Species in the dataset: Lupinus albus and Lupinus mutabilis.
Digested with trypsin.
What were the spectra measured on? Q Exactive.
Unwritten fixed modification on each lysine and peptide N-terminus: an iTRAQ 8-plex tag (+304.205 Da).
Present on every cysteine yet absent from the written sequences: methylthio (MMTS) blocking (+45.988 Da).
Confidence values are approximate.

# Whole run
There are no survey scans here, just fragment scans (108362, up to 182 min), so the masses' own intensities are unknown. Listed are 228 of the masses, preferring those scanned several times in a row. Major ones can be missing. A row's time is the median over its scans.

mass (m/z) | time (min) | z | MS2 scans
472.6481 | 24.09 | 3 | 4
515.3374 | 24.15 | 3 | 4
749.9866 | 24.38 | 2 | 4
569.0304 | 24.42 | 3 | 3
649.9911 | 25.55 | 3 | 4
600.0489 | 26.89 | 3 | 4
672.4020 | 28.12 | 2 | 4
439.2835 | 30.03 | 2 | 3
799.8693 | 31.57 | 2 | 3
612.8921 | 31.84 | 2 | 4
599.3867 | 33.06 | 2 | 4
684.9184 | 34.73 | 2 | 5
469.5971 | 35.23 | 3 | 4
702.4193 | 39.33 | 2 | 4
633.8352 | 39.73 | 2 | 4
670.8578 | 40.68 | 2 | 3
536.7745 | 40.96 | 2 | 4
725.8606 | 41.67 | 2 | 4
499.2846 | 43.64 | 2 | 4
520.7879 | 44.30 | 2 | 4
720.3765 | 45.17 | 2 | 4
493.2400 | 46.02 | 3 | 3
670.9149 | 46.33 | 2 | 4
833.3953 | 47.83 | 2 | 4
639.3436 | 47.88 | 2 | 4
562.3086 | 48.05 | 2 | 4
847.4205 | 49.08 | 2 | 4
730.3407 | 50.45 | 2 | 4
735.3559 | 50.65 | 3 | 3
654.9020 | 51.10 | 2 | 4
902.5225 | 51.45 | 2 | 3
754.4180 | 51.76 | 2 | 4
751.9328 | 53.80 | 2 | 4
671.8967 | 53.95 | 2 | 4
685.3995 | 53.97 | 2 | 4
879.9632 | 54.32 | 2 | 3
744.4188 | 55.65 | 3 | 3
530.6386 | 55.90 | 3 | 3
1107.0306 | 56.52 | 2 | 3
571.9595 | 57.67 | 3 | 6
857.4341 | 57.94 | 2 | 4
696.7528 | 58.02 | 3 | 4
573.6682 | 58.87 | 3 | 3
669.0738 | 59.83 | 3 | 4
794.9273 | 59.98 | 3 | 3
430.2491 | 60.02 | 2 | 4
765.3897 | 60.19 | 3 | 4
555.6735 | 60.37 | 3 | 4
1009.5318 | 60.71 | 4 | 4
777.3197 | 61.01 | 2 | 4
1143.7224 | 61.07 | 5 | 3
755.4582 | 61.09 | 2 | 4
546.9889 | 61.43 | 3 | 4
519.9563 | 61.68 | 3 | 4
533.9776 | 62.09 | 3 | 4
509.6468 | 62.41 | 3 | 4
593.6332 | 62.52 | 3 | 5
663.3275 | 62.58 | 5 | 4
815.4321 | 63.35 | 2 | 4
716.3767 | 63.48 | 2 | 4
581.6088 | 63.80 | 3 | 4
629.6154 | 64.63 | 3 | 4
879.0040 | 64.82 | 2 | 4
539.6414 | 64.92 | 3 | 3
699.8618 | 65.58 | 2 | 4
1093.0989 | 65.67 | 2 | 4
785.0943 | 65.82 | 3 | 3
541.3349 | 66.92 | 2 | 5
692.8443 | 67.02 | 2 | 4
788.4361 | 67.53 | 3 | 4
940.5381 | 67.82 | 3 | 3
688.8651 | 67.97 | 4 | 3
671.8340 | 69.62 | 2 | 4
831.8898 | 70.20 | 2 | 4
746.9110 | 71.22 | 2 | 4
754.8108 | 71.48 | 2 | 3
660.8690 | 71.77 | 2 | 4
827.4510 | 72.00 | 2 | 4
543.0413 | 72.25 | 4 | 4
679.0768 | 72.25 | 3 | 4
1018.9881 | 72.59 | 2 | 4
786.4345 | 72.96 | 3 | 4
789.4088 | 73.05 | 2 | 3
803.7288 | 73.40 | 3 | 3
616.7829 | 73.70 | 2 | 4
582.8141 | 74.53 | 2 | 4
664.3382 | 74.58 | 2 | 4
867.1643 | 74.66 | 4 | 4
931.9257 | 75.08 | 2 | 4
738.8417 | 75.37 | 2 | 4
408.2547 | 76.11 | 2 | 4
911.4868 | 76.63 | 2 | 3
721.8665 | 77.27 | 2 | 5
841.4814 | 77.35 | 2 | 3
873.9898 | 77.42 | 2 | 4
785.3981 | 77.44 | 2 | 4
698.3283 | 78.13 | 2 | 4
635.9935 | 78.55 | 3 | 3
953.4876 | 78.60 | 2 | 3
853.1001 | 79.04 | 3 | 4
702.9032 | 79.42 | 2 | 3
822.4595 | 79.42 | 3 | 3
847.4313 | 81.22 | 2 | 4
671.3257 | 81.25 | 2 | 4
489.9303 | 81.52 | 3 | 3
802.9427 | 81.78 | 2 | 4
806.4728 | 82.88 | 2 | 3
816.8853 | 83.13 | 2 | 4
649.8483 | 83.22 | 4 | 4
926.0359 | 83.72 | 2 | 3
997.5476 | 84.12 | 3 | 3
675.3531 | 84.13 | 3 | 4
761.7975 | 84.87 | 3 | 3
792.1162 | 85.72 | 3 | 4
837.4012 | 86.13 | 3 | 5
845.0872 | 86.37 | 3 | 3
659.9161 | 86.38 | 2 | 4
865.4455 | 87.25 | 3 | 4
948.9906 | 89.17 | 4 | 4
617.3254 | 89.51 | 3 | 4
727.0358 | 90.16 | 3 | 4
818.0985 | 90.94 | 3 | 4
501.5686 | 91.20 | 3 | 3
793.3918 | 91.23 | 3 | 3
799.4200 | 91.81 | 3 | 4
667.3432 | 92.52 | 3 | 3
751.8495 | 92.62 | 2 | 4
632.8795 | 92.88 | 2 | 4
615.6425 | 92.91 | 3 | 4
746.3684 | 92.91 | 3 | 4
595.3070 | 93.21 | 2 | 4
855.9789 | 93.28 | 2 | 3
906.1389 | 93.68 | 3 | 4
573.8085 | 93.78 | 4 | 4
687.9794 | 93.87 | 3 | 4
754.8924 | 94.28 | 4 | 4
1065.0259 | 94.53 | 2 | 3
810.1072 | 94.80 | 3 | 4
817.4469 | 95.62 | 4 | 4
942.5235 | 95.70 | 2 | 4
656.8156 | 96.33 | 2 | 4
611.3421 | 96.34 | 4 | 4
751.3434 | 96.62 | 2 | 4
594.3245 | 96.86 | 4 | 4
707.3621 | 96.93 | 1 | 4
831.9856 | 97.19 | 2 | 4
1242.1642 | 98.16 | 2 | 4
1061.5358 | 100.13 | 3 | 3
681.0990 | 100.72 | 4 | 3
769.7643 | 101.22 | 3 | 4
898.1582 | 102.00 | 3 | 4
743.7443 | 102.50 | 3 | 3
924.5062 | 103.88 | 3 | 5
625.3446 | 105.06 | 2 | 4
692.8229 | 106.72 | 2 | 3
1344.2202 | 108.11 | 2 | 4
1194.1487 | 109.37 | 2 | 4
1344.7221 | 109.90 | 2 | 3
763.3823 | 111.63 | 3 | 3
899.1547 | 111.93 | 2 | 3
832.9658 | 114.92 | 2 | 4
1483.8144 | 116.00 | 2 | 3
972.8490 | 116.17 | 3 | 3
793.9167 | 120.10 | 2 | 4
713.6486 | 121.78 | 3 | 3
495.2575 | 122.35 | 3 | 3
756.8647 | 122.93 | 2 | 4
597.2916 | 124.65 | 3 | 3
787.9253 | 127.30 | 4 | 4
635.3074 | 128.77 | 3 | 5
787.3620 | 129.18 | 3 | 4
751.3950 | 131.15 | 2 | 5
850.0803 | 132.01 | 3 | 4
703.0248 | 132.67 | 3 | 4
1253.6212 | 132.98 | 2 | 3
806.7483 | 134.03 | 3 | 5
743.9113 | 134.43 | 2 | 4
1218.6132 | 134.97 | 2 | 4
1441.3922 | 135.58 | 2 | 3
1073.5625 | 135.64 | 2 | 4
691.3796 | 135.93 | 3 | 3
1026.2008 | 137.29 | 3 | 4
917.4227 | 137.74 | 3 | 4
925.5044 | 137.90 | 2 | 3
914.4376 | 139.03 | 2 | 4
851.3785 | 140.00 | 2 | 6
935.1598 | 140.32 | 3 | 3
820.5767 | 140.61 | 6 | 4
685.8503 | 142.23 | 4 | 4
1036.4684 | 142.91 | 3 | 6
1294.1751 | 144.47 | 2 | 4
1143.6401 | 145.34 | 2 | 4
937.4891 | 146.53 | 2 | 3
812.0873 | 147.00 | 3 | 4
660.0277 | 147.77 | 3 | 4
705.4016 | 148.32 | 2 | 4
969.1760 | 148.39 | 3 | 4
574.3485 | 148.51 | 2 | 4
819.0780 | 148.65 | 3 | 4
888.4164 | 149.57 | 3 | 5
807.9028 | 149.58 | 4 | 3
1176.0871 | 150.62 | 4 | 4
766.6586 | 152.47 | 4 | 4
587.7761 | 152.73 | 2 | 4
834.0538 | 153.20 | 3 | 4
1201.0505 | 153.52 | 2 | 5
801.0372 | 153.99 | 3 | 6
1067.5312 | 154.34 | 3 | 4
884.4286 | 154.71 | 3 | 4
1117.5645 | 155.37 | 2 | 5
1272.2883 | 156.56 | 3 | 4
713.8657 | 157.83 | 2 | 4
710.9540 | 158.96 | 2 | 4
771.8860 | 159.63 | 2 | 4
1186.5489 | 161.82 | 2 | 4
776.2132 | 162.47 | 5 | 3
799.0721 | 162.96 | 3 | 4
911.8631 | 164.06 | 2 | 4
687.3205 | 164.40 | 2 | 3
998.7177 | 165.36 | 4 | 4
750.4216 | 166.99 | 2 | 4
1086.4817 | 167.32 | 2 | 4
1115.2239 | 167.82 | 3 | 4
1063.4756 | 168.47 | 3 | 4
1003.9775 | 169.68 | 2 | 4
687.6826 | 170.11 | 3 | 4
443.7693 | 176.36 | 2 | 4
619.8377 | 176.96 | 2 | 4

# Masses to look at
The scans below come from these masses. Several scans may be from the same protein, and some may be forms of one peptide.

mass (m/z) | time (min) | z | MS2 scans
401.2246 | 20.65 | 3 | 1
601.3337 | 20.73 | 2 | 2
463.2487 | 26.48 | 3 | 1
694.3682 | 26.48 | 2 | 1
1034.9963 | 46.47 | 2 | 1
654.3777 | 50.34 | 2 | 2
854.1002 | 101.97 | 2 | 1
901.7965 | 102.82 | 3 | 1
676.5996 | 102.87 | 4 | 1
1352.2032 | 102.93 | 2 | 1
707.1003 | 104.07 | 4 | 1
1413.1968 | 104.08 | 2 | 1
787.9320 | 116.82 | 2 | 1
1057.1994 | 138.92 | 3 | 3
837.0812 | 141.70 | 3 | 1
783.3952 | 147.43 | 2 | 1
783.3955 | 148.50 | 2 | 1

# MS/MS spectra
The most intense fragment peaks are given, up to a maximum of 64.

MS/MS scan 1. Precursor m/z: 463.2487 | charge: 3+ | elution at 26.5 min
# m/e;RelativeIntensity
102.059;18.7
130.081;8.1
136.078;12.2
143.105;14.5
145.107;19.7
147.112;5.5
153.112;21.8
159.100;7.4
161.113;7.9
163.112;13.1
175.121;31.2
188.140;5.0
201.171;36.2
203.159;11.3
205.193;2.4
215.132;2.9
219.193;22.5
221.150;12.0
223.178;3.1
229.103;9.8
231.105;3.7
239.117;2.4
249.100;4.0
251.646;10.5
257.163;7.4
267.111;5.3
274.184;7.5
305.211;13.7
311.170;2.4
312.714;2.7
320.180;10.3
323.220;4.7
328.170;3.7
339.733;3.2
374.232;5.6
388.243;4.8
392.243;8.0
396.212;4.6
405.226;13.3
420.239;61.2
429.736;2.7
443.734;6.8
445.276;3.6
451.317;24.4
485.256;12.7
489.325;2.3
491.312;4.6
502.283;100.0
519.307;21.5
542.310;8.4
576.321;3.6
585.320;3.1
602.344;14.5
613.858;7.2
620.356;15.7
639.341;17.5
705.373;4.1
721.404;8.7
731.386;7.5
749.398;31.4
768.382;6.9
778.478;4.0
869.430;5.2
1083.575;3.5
Interpretation: DVTEHPMVR
How sure: very strong, 99%
Interpreted peaks: y1 = 175.121 | int(EH-H2O) = 249.100 | y4^2 = 251.646 | y2-NH3 = 257.163 | int(EH) = 267.111 | y2 = 274.184 | cleaved tag = 305.211 | int(PMV) = 328.170 | a1 = 392.243 | y3 = 405.226 | b1 = 420.239 | b5^2 = 443.734 | y4-NH3 = 485.256 | a2 = 491.312 | y4 = 502.283 | b2 = 519.307 | b3-H2O = 602.344 | b3 = 620.356 | y5 = 639.341 | a4 = 721.404 | b4-H2O = 731.386 | b4 = 749.398 | y6 = 768.382 | y7 = 869.430

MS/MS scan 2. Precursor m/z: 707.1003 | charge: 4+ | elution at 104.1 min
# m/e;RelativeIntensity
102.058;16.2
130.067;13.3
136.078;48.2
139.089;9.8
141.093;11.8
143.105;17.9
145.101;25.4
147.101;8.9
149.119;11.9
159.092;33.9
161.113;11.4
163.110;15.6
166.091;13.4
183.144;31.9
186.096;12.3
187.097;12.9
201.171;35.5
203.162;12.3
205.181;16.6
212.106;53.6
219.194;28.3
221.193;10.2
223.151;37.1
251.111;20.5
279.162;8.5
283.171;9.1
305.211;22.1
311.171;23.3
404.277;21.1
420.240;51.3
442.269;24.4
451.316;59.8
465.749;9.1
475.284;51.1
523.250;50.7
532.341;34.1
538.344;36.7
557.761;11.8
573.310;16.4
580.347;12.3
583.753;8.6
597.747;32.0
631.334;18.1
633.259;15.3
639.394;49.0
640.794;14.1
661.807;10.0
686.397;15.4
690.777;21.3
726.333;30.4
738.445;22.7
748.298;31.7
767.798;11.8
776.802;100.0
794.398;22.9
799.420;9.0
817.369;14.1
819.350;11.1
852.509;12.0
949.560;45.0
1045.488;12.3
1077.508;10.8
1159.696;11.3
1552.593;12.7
Interpretation: HMIEDDCADN(deam)GIPLPNVTSK selected as M+1
How sure: strong, 90%
Interpreted peaks: cleaved tag = 305.211 | int(PNV) = 311.171 | b1 = 442.269 | y1 = 451.316 | y6^2 = 475.284 | b6^2 = 523.250 | y2 = 538.344 | b2 = 573.310 | y8^2 = 580.347 | b7^2 = 597.747 | b8^2 = 633.259 | y3 = 639.394 | b3 = 686.397 | b9^2 = 690.777 | b10^2 = 748.298 | b11-H2O^2 = 767.798 | b11^2 = 776.802 | y5 = 852.509 | y6 = 949.560 | b6 = 1045.488 | y8 = 1159.696 | b11 = 1552.593

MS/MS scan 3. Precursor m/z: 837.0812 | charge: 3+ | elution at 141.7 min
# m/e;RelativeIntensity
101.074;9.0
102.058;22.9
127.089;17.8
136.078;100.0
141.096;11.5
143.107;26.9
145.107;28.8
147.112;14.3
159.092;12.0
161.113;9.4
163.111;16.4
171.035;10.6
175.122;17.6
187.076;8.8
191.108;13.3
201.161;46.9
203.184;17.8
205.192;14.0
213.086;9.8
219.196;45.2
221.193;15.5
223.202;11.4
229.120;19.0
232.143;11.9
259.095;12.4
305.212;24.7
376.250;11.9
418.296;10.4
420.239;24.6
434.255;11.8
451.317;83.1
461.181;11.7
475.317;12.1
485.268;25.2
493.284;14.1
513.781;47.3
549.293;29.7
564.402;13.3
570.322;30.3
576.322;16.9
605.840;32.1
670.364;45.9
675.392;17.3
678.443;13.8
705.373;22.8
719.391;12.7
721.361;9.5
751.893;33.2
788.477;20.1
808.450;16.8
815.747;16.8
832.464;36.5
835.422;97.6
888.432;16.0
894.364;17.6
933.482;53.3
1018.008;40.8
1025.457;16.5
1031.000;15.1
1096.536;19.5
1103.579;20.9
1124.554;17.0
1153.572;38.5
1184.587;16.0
Interpretation: EN(deam)GLIHGLAEYIAQEEM(ox)DR
How sure: very strong, 99%
Interpreted peaks: imm(Y) = 136.078 | y1 = 175.122 | cleaved tag = 305.212 | b1 = 434.255 | b6^2 = 485.268 | b7^2 = 513.781 | b2 = 549.293 | b8^2 = 570.322 | b9^2 = 605.840 | b10^2 = 670.364 | b4 = 719.391 | b11^2 = 751.893 | b12^2 = 808.450 | precursor-CH4SO^3 = 815.747 | b5 = 832.464 | y7 = 894.364

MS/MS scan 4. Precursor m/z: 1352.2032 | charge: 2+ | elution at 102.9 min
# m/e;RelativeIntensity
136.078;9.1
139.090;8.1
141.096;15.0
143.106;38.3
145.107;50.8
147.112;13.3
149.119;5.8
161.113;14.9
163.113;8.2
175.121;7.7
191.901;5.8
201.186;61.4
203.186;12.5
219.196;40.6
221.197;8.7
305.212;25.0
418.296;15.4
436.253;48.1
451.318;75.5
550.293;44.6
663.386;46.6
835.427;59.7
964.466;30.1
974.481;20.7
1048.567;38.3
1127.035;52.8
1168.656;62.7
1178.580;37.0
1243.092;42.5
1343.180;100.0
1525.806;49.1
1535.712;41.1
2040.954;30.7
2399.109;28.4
Interpretation: MNLGDEVDLEDYVSRPDK
How sure: strong, 90%
Interpreted peaks: imm(Y) = 136.078 | cleaved tag = 305.212 | b1 = 436.253 | y1 = 451.318 | b2 = 550.293 | b3 = 663.386 | b5 = 835.427 | b6 = 964.466 | b17^2 = 1127.035 | y7 = 1168.656 | b8 = 1178.580 | precursor-H2O^2 = 1343.180 | y10 = 1525.806 | b11 = 1535.712 | b15 = 2040.954

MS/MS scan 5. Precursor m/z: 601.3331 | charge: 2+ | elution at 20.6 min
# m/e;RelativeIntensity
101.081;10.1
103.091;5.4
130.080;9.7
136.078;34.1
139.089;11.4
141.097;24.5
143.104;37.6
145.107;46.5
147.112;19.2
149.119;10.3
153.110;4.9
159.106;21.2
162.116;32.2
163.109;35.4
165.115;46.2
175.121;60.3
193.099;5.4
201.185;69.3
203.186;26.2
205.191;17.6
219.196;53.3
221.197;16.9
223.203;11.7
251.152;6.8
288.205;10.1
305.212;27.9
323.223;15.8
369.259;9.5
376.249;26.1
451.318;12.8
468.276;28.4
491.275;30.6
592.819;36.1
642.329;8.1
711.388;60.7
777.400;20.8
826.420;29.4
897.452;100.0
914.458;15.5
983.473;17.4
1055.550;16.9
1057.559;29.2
Interpretation: ADASQHLR
How sure: strong, 95%
Interpreted peaks: y1 = 175.121 | y2 = 288.205 | cleaved tag = 305.212 | b1 = 376.249 | b2 = 491.275 | precursor-NH3^2 = 592.819 | y6 = 711.388 | b5 = 777.400 | y7 = 826.420 | b6-NH3 = 897.452 | b6 = 914.458

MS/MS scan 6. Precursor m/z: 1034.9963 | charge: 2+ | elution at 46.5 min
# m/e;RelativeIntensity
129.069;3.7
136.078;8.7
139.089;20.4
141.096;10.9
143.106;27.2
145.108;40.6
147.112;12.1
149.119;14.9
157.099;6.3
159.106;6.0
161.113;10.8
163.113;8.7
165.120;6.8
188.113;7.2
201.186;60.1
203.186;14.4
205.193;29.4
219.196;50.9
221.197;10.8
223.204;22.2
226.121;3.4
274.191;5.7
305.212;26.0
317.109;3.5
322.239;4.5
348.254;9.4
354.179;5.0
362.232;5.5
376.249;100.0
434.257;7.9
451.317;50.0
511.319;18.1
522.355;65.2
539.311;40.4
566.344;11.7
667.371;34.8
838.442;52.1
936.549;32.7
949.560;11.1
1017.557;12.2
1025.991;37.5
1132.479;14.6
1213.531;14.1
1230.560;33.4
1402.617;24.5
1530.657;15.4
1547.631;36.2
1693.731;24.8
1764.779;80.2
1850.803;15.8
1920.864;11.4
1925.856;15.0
Interpretation: AYQGDCGSVGGSDAK
How sure: very strong, 99%
Interpreted peaks: imm(Y) = 136.078 | cleaved tag = 305.212 | int(GGSD) = 317.109 | a1 = 348.254 | b1 = 376.249 | y1 = 451.317 | a2 = 511.319 | y2 = 522.355 | b2 = 539.311 | b3 = 667.371 | y6 = 838.442 | precursor-H2O^2 = 1025.991 | b8 = 1132.479 | b9-H2O = 1213.531 | y10 = 1230.560 | y12 = 1402.617 | y13 = 1530.657 | b13 = 1547.631 | y14 = 1693.731

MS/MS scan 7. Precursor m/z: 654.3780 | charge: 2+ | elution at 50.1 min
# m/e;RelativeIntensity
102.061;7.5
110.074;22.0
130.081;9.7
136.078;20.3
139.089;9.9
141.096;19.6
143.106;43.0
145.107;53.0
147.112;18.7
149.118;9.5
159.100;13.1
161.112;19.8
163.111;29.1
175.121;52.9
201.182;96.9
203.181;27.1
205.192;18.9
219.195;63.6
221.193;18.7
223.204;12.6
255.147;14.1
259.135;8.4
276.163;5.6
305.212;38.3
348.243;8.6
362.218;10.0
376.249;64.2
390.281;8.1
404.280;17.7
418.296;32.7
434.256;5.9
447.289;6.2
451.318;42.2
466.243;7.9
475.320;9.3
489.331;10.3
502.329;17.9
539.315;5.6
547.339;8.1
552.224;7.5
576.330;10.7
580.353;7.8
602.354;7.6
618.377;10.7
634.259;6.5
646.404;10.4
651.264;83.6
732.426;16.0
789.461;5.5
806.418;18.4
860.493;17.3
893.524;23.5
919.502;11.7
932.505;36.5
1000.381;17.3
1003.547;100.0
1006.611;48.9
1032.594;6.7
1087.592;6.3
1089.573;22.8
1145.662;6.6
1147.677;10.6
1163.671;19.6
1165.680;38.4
Interpretation: AAETELLTR
How sure: very strong, 99%
Interpreted peaks: y1 = 175.121 | y2-NH3 = 259.135 | y2 = 276.163 | cleaved tag = 305.212 | b1 = 376.249 | b2 = 447.289 | y4 = 502.329 | b3 = 576.330 | y6 = 732.426 | b5 = 806.418 | b6 = 919.502 | y8 = 932.505 | b7 = 1032.594

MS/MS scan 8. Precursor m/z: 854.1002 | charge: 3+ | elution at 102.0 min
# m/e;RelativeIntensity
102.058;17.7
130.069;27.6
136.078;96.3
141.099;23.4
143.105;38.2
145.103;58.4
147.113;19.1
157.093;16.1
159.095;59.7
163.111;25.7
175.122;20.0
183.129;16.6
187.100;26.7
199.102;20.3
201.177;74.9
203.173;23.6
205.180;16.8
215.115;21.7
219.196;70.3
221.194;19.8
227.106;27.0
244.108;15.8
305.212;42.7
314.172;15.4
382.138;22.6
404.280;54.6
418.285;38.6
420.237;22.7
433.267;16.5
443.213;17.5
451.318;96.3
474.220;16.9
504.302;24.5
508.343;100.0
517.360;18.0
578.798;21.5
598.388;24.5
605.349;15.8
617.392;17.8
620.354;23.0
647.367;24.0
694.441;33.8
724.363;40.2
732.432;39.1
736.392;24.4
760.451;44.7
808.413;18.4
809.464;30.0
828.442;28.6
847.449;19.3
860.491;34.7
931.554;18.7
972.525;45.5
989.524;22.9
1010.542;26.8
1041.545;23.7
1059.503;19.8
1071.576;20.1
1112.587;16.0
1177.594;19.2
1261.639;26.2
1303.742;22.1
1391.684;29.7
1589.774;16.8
Interpretation: GAALDQETGNWANVDDFK selected as M+1
How sure: very strong, 98%
Interpreted peaks: cleaved tag = 305.212 | b2 = 433.267 | y1 = 451.318 | b3 = 504.302 | y2 = 598.388 | b4 = 617.392 | b5 = 732.432 | y4 = 828.442 | b6 = 860.491 | b7 = 989.524 | y6 = 1041.545 | y7 = 1112.587 | b10 = 1261.639

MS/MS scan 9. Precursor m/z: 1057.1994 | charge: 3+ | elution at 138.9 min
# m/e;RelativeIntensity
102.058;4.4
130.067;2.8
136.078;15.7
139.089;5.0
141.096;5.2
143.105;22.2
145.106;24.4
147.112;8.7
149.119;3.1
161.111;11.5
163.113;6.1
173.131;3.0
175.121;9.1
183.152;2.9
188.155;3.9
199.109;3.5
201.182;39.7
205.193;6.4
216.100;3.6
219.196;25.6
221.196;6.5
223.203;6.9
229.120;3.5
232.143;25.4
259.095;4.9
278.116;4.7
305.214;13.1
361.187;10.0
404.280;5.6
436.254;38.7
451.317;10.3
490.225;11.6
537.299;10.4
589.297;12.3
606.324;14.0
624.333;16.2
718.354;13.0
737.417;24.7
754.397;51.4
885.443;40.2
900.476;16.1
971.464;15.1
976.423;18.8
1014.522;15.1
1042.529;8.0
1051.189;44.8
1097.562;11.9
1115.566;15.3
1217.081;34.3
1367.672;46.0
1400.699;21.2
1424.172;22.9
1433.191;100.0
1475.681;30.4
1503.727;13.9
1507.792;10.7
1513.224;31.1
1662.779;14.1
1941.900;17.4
Interpretation: MTSIYNTIGDFDVKEEEVEEGR
How sure: very strong, 99%
Interpreted peaks: imm(Y) = 136.078 | y1 = 175.121 | int(NT) = 216.100 | int(EV) = 229.120 | y2 = 232.143 | int(YN) = 278.116 | cleaved tag = 305.214 | y3 = 361.187 | b1 = 436.254 | y4 = 490.225 | b2 = 537.299 | y5 = 589.297 | b3-H2O = 606.324 | b3 = 624.333 | b4 = 737.417 | y10^2 = 754.397 | y12^2 = 885.443 | b5 = 900.476 | y14^2 = 971.464 | y8 = 976.423 | b6 = 1014.522 | precursor-H2O^3 = 1051.189 | b7-H2O = 1097.562 | b7 = 1115.566 | y18^2 = 1217.081 | y21^2 = 1367.672 | b10 = 1400.699 | y10 = 1507.792 | b12 = 1662.779 | y14 = 1941.900

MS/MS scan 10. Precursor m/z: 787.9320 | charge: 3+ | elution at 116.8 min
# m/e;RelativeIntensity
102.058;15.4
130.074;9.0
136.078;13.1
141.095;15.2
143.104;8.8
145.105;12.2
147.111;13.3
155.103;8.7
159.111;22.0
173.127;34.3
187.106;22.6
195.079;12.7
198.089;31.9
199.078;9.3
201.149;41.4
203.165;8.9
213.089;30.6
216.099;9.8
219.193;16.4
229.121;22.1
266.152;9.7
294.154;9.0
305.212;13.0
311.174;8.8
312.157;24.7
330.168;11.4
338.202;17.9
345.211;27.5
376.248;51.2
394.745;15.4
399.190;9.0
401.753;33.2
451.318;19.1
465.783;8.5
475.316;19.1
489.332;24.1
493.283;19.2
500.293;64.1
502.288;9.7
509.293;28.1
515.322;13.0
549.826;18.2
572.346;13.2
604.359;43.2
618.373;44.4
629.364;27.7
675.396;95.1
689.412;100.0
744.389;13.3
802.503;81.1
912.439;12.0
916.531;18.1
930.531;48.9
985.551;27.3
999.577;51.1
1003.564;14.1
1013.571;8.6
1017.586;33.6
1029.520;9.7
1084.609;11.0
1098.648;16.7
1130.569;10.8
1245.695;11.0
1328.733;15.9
Interpretation: not identified

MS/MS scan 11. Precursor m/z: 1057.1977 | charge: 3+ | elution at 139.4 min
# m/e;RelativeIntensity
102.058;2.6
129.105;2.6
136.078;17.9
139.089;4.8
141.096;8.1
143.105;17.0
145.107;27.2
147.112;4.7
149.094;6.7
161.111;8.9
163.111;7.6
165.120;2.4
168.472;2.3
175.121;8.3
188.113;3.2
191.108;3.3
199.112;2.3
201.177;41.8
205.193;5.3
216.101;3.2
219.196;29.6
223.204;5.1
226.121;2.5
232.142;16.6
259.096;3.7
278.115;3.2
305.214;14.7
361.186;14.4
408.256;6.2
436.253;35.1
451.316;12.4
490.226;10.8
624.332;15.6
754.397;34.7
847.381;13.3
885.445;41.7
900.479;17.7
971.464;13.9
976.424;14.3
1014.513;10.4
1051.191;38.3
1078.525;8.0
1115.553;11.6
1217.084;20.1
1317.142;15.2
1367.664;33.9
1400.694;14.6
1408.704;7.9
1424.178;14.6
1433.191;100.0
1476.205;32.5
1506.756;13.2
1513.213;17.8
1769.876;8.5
The same precursor as scan 9. Recurring here: that scan's y3, y4, y8, y10^2, y12^2, y14^2, y18^2 and y21^2.
Interpretation: MTSIYNTIGDFDVKEEEVEEGR
How sure: very strong, 99%
Interpreted peaks: imm(Y) = 136.078 | y1 = 175.121 | y2 = 232.142 | int(YN) = 278.115 | cleaved tag = 305.214 | y3 = 361.186 | a1 = 408.256 | b1 = 436.253 | y4 = 490.226 | b3 = 624.332 | y10^2 = 754.397 | y7 = 847.381 | y12^2 = 885.445 | b5 = 900.479 | y14^2 = 971.464 | y8 = 976.424 | b6 = 1014.513 | precursor-H2O^3 = 1051.191 | y16^2 = 1078.525 | b7 = 1115.553 | y18^2 = 1217.084 | y20^2 = 1317.142 | y21^2 = 1367.664 | b10 = 1400.694 | y9 = 1408.704 | y12 = 1769.876

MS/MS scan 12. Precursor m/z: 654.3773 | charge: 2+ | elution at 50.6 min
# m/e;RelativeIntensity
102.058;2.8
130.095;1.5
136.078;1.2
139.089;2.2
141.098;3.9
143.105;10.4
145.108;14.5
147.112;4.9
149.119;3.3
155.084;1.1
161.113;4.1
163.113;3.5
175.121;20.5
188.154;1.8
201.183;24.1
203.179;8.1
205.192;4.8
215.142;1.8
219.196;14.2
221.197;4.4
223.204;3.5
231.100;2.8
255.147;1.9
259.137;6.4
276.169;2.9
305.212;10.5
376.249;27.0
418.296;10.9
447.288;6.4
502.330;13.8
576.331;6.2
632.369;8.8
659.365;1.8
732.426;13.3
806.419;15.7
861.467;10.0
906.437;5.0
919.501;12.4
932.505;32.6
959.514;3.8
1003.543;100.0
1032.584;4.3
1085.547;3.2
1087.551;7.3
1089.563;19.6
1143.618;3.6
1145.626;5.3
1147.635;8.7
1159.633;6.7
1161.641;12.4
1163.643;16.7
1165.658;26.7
Same precursor as scan 7. Recurring here: scan 7's b5, b6, b7, y1, y2, y4, y6 and y8.
Interpretation: AAETELLTR
How sure: very strong, 99%
Interpreted peaks: y1 = 175.121 | y2-NH3 = 259.137 | y2 = 276.169 | cleaved tag = 305.212 | b1 = 376.249 | b2 = 447.288 | y4 = 502.330 | b3 = 576.331 | b4-H2O = 659.365 | y6 = 732.426 | b5 = 806.419 | y7 = 861.467 | b6 = 919.501 | y8 = 932.505 | b7 = 1032.584

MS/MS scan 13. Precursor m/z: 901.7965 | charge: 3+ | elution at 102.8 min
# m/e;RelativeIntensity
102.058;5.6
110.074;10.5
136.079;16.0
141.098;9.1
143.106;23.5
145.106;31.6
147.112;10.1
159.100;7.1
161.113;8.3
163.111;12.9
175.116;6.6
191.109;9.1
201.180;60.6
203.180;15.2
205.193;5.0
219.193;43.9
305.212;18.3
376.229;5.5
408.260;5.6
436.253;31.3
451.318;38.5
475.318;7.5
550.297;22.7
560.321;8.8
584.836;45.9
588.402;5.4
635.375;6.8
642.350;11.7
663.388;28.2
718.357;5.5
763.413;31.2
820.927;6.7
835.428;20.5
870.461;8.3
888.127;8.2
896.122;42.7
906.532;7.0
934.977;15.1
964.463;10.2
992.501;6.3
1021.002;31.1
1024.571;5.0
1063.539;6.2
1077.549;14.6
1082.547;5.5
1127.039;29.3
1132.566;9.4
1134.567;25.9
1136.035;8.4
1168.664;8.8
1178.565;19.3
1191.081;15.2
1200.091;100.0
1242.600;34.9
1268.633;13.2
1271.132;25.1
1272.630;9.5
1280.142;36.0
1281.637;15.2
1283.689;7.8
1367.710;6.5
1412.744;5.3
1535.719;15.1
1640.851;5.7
The same neutral mass as scan 4, in a different charge state and at about the same time. Recurring here: that scan's b3, b5, b6, b8, b11, b17^2, y1 and y7.
Interpretation: MNLGDEVDLEDYVSRPDK
How sure: very strong, 99%
Interpreted peaks: imm(Y) = 136.079 | cleaved tag = 305.212 | a1 = 408.260 | b1 = 436.253 | y1 = 451.318 | b2 = 550.297 | y7^2 = 584.836 | y8^2 = 642.350 | b3 = 663.388 | y10^2 = 763.413 | y11^2 = 820.927 | b5 = 835.428 | y12^2 = 870.461 | precursor-NH3^3 = 896.122 | y5 = 906.532 | y13^2 = 934.977 | b6 = 964.463 | y14^2 = 992.501 | b15^2 = 1021.002 | b7 = 1063.539 | y16^2 = 1077.549 | b17^2 = 1127.039 | y17^2 = 1134.567 | y7 = 1168.664 | b8 = 1178.565 | y8 = 1283.689 | y9 = 1412.744 | b11 = 1535.719 | y11 = 1640.851

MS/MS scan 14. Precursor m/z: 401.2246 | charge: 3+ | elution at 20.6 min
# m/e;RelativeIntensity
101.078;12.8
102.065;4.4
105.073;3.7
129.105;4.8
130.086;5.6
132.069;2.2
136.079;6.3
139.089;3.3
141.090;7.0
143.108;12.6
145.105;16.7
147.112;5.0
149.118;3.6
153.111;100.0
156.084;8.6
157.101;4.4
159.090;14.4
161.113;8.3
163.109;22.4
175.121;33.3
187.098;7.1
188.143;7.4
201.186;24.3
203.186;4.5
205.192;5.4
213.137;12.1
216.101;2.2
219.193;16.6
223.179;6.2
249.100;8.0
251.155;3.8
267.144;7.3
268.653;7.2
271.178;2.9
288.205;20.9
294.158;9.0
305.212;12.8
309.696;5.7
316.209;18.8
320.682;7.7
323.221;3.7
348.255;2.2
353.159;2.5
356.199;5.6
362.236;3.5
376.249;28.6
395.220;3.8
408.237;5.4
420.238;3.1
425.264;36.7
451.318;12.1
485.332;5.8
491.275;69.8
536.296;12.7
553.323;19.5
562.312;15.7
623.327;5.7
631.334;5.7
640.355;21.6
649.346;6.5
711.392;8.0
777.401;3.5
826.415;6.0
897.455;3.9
Same neutral mass as scan 5, at another charge and at about the same time. Shared peaks include that scan's b1, b2, b5, y1, y2, y6 and y7.
Interpretation: ADASQHLR
How sure: very strong, 99%
Interpreted peaks: y1 = 175.121 | y3^2 = 213.137 | int(SQ) = 216.101 | y4-NH3^2 = 268.653 | y2-NH3 = 271.178 | y2 = 288.205 | cleaved tag = 305.212 | y5^2 = 320.682 | a1 = 348.255 | int(SQH) = 353.159 | y6^2 = 356.199 | b1 = 376.249 | precursor-H2O^3 = 395.220 | y3-NH3 = 408.237 | y3 = 425.264 | b2 = 491.275 | y4-NH3 = 536.296 | y4 = 553.323 | b3 = 562.312 | y5-NH3 = 623.327 | b4-H2O = 631.334 | y5 = 640.355 | b4 = 649.346 | y6 = 711.392 | b5 = 777.401 | y7 = 826.415

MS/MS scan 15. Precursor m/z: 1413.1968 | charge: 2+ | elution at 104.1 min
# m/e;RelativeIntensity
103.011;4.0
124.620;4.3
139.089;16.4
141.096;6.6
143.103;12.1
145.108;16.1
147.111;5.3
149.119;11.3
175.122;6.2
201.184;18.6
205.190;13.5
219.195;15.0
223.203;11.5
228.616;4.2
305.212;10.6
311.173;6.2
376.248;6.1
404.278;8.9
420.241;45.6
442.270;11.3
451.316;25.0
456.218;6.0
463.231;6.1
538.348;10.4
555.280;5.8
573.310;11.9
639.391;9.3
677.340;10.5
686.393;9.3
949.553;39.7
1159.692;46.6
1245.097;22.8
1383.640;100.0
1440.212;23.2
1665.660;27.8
Interpretation: HMIEDDCADN(deam)GIPLPNVTSK selected as M+1
How sure: strong, 85%
Interpreted peaks: cleaved tag = 305.212 | b1 = 442.270 | y1 = 451.316 | y2 = 538.348 | b2 = 573.310 | y3 = 639.391 | b3 = 686.393 | y6 = 949.553 | y8 = 1159.692 | b12 = 1665.660

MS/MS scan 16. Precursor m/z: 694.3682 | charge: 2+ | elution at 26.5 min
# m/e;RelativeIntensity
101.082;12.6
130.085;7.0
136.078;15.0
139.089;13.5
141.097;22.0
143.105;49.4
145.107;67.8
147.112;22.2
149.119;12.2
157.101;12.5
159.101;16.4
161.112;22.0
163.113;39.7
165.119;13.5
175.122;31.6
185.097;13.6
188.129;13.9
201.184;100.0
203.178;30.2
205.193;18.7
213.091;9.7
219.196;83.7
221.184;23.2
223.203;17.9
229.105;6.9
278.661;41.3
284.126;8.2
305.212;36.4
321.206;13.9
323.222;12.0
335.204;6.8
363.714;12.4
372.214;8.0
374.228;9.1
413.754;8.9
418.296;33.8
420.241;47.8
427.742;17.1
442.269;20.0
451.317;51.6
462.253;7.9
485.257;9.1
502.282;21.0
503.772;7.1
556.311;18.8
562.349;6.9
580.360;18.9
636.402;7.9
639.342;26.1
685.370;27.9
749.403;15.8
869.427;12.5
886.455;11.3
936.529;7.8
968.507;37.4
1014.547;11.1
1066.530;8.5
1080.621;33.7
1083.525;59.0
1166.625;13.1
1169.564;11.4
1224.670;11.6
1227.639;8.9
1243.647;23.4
Same neutral mass as scan 1, in a different charge state and at about the same time. Recurring here: scan 1's b1, b4, y1, y4, y5 and y7.
Interpretation: DVTEHPMVR
How sure: very strong, 99%
Interpreted peaks: y1 = 175.122 | cleaved tag = 305.212 | b1 = 420.241 | y4-NH3 = 485.257 | y4 = 502.282 | y5 = 639.342 | precursor-H2O^2 = 685.370 | b4 = 749.403 | y7 = 869.427 | b5 = 886.455 | y8 = 968.507

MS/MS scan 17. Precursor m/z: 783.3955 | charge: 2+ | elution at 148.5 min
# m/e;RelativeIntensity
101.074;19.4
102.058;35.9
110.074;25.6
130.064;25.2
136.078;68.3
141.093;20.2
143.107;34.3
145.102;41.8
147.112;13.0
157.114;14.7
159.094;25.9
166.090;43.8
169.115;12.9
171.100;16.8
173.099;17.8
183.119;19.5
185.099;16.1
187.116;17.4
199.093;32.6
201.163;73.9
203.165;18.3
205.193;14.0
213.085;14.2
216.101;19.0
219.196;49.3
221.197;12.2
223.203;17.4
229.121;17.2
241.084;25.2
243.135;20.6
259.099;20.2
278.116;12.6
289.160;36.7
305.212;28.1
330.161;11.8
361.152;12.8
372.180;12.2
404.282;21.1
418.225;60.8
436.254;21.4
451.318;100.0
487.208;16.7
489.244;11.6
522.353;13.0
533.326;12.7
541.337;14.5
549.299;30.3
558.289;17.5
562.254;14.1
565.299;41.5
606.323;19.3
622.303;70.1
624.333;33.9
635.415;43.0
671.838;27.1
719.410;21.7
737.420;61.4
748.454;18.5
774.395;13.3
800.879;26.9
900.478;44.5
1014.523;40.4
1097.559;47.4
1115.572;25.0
Compared with scan 11, the neutral mass is about 1603.79 Da lighter. The peaks in common include scan 11's b1, b3, b5, b6 and b7.
Interpretation: MTSIYNTIGDF
How sure: very strong, 99%
Interpreted peaks: imm(Y) = 136.078 | cleaved tag = 305.212 | b1 = 436.254 | b3-H2O = 606.323 | b3 = 624.333 | b4-H2O = 719.410 | b4 = 737.420 | precursor-H2O^2 = 774.395 | b5 = 900.478 | b6 = 1014.523 | b7-H2O = 1097.559 | b7 = 1115.572

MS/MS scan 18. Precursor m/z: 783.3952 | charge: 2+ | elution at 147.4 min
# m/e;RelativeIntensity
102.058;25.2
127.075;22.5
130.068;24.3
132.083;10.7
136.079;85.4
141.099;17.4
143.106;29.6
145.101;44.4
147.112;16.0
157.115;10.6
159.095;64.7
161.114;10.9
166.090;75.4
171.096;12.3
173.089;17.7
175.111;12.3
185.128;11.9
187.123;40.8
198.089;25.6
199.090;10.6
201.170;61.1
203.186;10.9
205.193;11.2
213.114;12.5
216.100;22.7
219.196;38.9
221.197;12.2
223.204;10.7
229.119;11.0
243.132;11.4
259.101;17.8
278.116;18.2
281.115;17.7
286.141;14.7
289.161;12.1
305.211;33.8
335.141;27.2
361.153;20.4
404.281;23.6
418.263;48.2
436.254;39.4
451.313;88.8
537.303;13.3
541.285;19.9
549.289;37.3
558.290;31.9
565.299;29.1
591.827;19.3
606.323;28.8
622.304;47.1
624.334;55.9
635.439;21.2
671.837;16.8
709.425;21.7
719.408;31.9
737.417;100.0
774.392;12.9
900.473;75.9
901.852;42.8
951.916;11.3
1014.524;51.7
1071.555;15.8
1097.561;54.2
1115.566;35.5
Same precursor as scan 17. The peaks in common include that scan's b1, b3, b4, b5, b6 and b7.
Interpretation: MTSIYNTIGDF
How sure: very strong, 99%
Interpreted peaks: imm(Y) = 136.079 | y2 = 281.115 | int(IGD) = 286.141 | cleaved tag = 305.211 | b1 = 436.254 | b2 = 537.303 | b3-H2O = 606.323 | b3 = 624.334 | a4 = 709.425 | b4-H2O = 719.408 | b4 = 737.417 | precursor-H2O^2 = 774.392 | b5 = 900.473 | b6 = 1014.524 | b7-H2O = 1097.561 | b7 = 1115.566

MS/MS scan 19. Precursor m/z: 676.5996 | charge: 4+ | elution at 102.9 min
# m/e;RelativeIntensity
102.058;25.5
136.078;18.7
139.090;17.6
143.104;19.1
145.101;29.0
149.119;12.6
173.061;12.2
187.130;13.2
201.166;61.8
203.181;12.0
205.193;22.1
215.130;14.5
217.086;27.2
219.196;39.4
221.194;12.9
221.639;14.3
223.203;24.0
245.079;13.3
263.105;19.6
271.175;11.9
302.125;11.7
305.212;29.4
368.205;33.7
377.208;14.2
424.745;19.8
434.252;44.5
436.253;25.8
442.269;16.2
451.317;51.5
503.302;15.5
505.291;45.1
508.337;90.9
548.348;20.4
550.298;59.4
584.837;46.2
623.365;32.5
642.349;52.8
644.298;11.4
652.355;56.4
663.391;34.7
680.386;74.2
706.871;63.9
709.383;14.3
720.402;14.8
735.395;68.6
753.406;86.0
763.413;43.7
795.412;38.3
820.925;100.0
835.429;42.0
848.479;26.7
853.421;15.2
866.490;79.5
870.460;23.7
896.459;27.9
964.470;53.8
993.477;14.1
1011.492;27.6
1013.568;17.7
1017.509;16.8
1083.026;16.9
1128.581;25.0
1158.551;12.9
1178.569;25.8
The same neutral mass as scan 13, in a different charge state and at about the same time. The peaks in common include scan 13's b6, b8, y1, y7^2, y8^2, y10^2, y11^2 and y12^2.
Interpretation: MNLGDEVDLEDYVSRPDK
How sure: very strong, 99%
Interpreted peaks: imm(Y) = 136.078 | cleaved tag = 305.212 | b1 = 436.253 | y1 = 451.317 | y6^2 = 503.302 | b2 = 550.298 | y7^2 = 584.837 | y8^2 = 642.349 | y9^2 = 706.871 | b4 = 720.402 | y10^2 = 763.413 | y11^2 = 820.925 | b5 = 835.429 | y12^2 = 870.460 | b6 = 964.470 | b8 = 1178.569
Probable second peptide in the scan: EAFTLFDTDGDGK (3+, m/z 675.35): b2 = 505.291 | y2 = 508.337 | y3 = 623.365 | y4 = 680.386 | b4 = 753.406 | y5 = 795.412 | b5 = 866.490 | y6 = 896.459 | y7 = 1011.492 | b6 = 1013.568

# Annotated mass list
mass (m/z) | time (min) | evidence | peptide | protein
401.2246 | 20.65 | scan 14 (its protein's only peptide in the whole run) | ADASQHLR | phosphoglucomutase (alpha-D-glucose-1,6-bisphosphate-dependent) (A0A6A4QVI8) (rests on one peptide)
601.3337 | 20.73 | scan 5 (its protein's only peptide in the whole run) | ADASQHLR | phosphoglucomutase (alpha-D-glucose-1,6-bisphosphate-dependent) (A0A6A4QVI8) (rests on one peptide)
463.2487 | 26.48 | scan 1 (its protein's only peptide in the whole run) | DVTEHPMVR | Deoxyhypusine hydroxylase (A0A6A4NV92) (rests on one peptide)
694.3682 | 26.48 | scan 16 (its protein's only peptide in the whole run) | DVTEHPMVR | Deoxyhypusine hydroxylase (A0A6A4NV92) (rests on one peptide)
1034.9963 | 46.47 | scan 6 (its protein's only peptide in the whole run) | AYQGDCGSVGGSDAK | Putative CAP domain-containing protein (A0A6A4PPZ6) (rests on one peptide)
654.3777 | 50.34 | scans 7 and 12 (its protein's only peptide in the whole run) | AAETELLTR | Putative NAD(P)-binding domain-containing protein (A0A6A5P7D3) (rests on one peptide)
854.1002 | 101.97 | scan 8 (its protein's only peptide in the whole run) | GAALDQETGNWANVDDFK selected as M+1 | Putative C-CAP/cofactor C-like domain, tubulin-specific chaperone C (A0A6A4QCJ9) (rests on one peptide)
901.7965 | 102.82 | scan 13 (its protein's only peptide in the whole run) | MNLGDEVDLEDYVSRPDK | 26S proteasome regulatory subunit 6B homolog (A0A6A4NLG0) (rests on one peptide)
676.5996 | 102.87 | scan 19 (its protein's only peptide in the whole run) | MNLGDEVDLEDYVSRPDK | 26S proteasome regulatory subunit 6B homolog (A0A6A4NLG0) (rests on one peptide)
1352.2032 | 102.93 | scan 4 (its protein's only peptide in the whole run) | MNLGDEVDLEDYVSRPDK | 26S proteasome regulatory subunit 6B homolog (A0A6A4NLG0) (rests on one peptide)
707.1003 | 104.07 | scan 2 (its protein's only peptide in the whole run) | HMIEDDCADN(deam)GIPLPNVTSK selected as M+1 | SKP1-like protein (A0A6A4PYU3) (rests on one peptide)
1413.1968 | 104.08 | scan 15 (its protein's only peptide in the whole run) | HMIEDDCADN(deam)GIPLPNVTSK selected as M+1 | SKP1-like protein (A0A6A4PYU3) (rests on one peptide)
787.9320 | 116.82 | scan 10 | unknown | -
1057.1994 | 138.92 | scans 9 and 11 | MTSIYNTIGDFDVKEEEVEEGR | Putative START-like domain, Bet v I type allergen (A0A6A4Q8D5)
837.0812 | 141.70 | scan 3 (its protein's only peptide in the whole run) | EN(deam)GLIHGLAEYIAQEEM(ox)DR | Putative dipeptidyl-peptidase IV transcription factor WD40-like family (A0A6A4Q5P3) (rests on one peptide)
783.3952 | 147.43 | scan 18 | MTSIYNTIGDF | Putative START-like domain, Bet v I type allergen (A0A6A4Q8D5)
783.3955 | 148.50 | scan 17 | MTSIYNTIGDF | Putative START-like domain, Bet v I type allergen (A0A6A4Q8D5)

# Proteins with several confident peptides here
- Scans 9, 11, 17 and 18: 2 peptides of Putative START-like domain, Bet v I type allergen (Lalb_Chr07g0182221, A0A6A4Q8D5, Lupinus albus). These scans cover residues 117-138 of its 160 residues.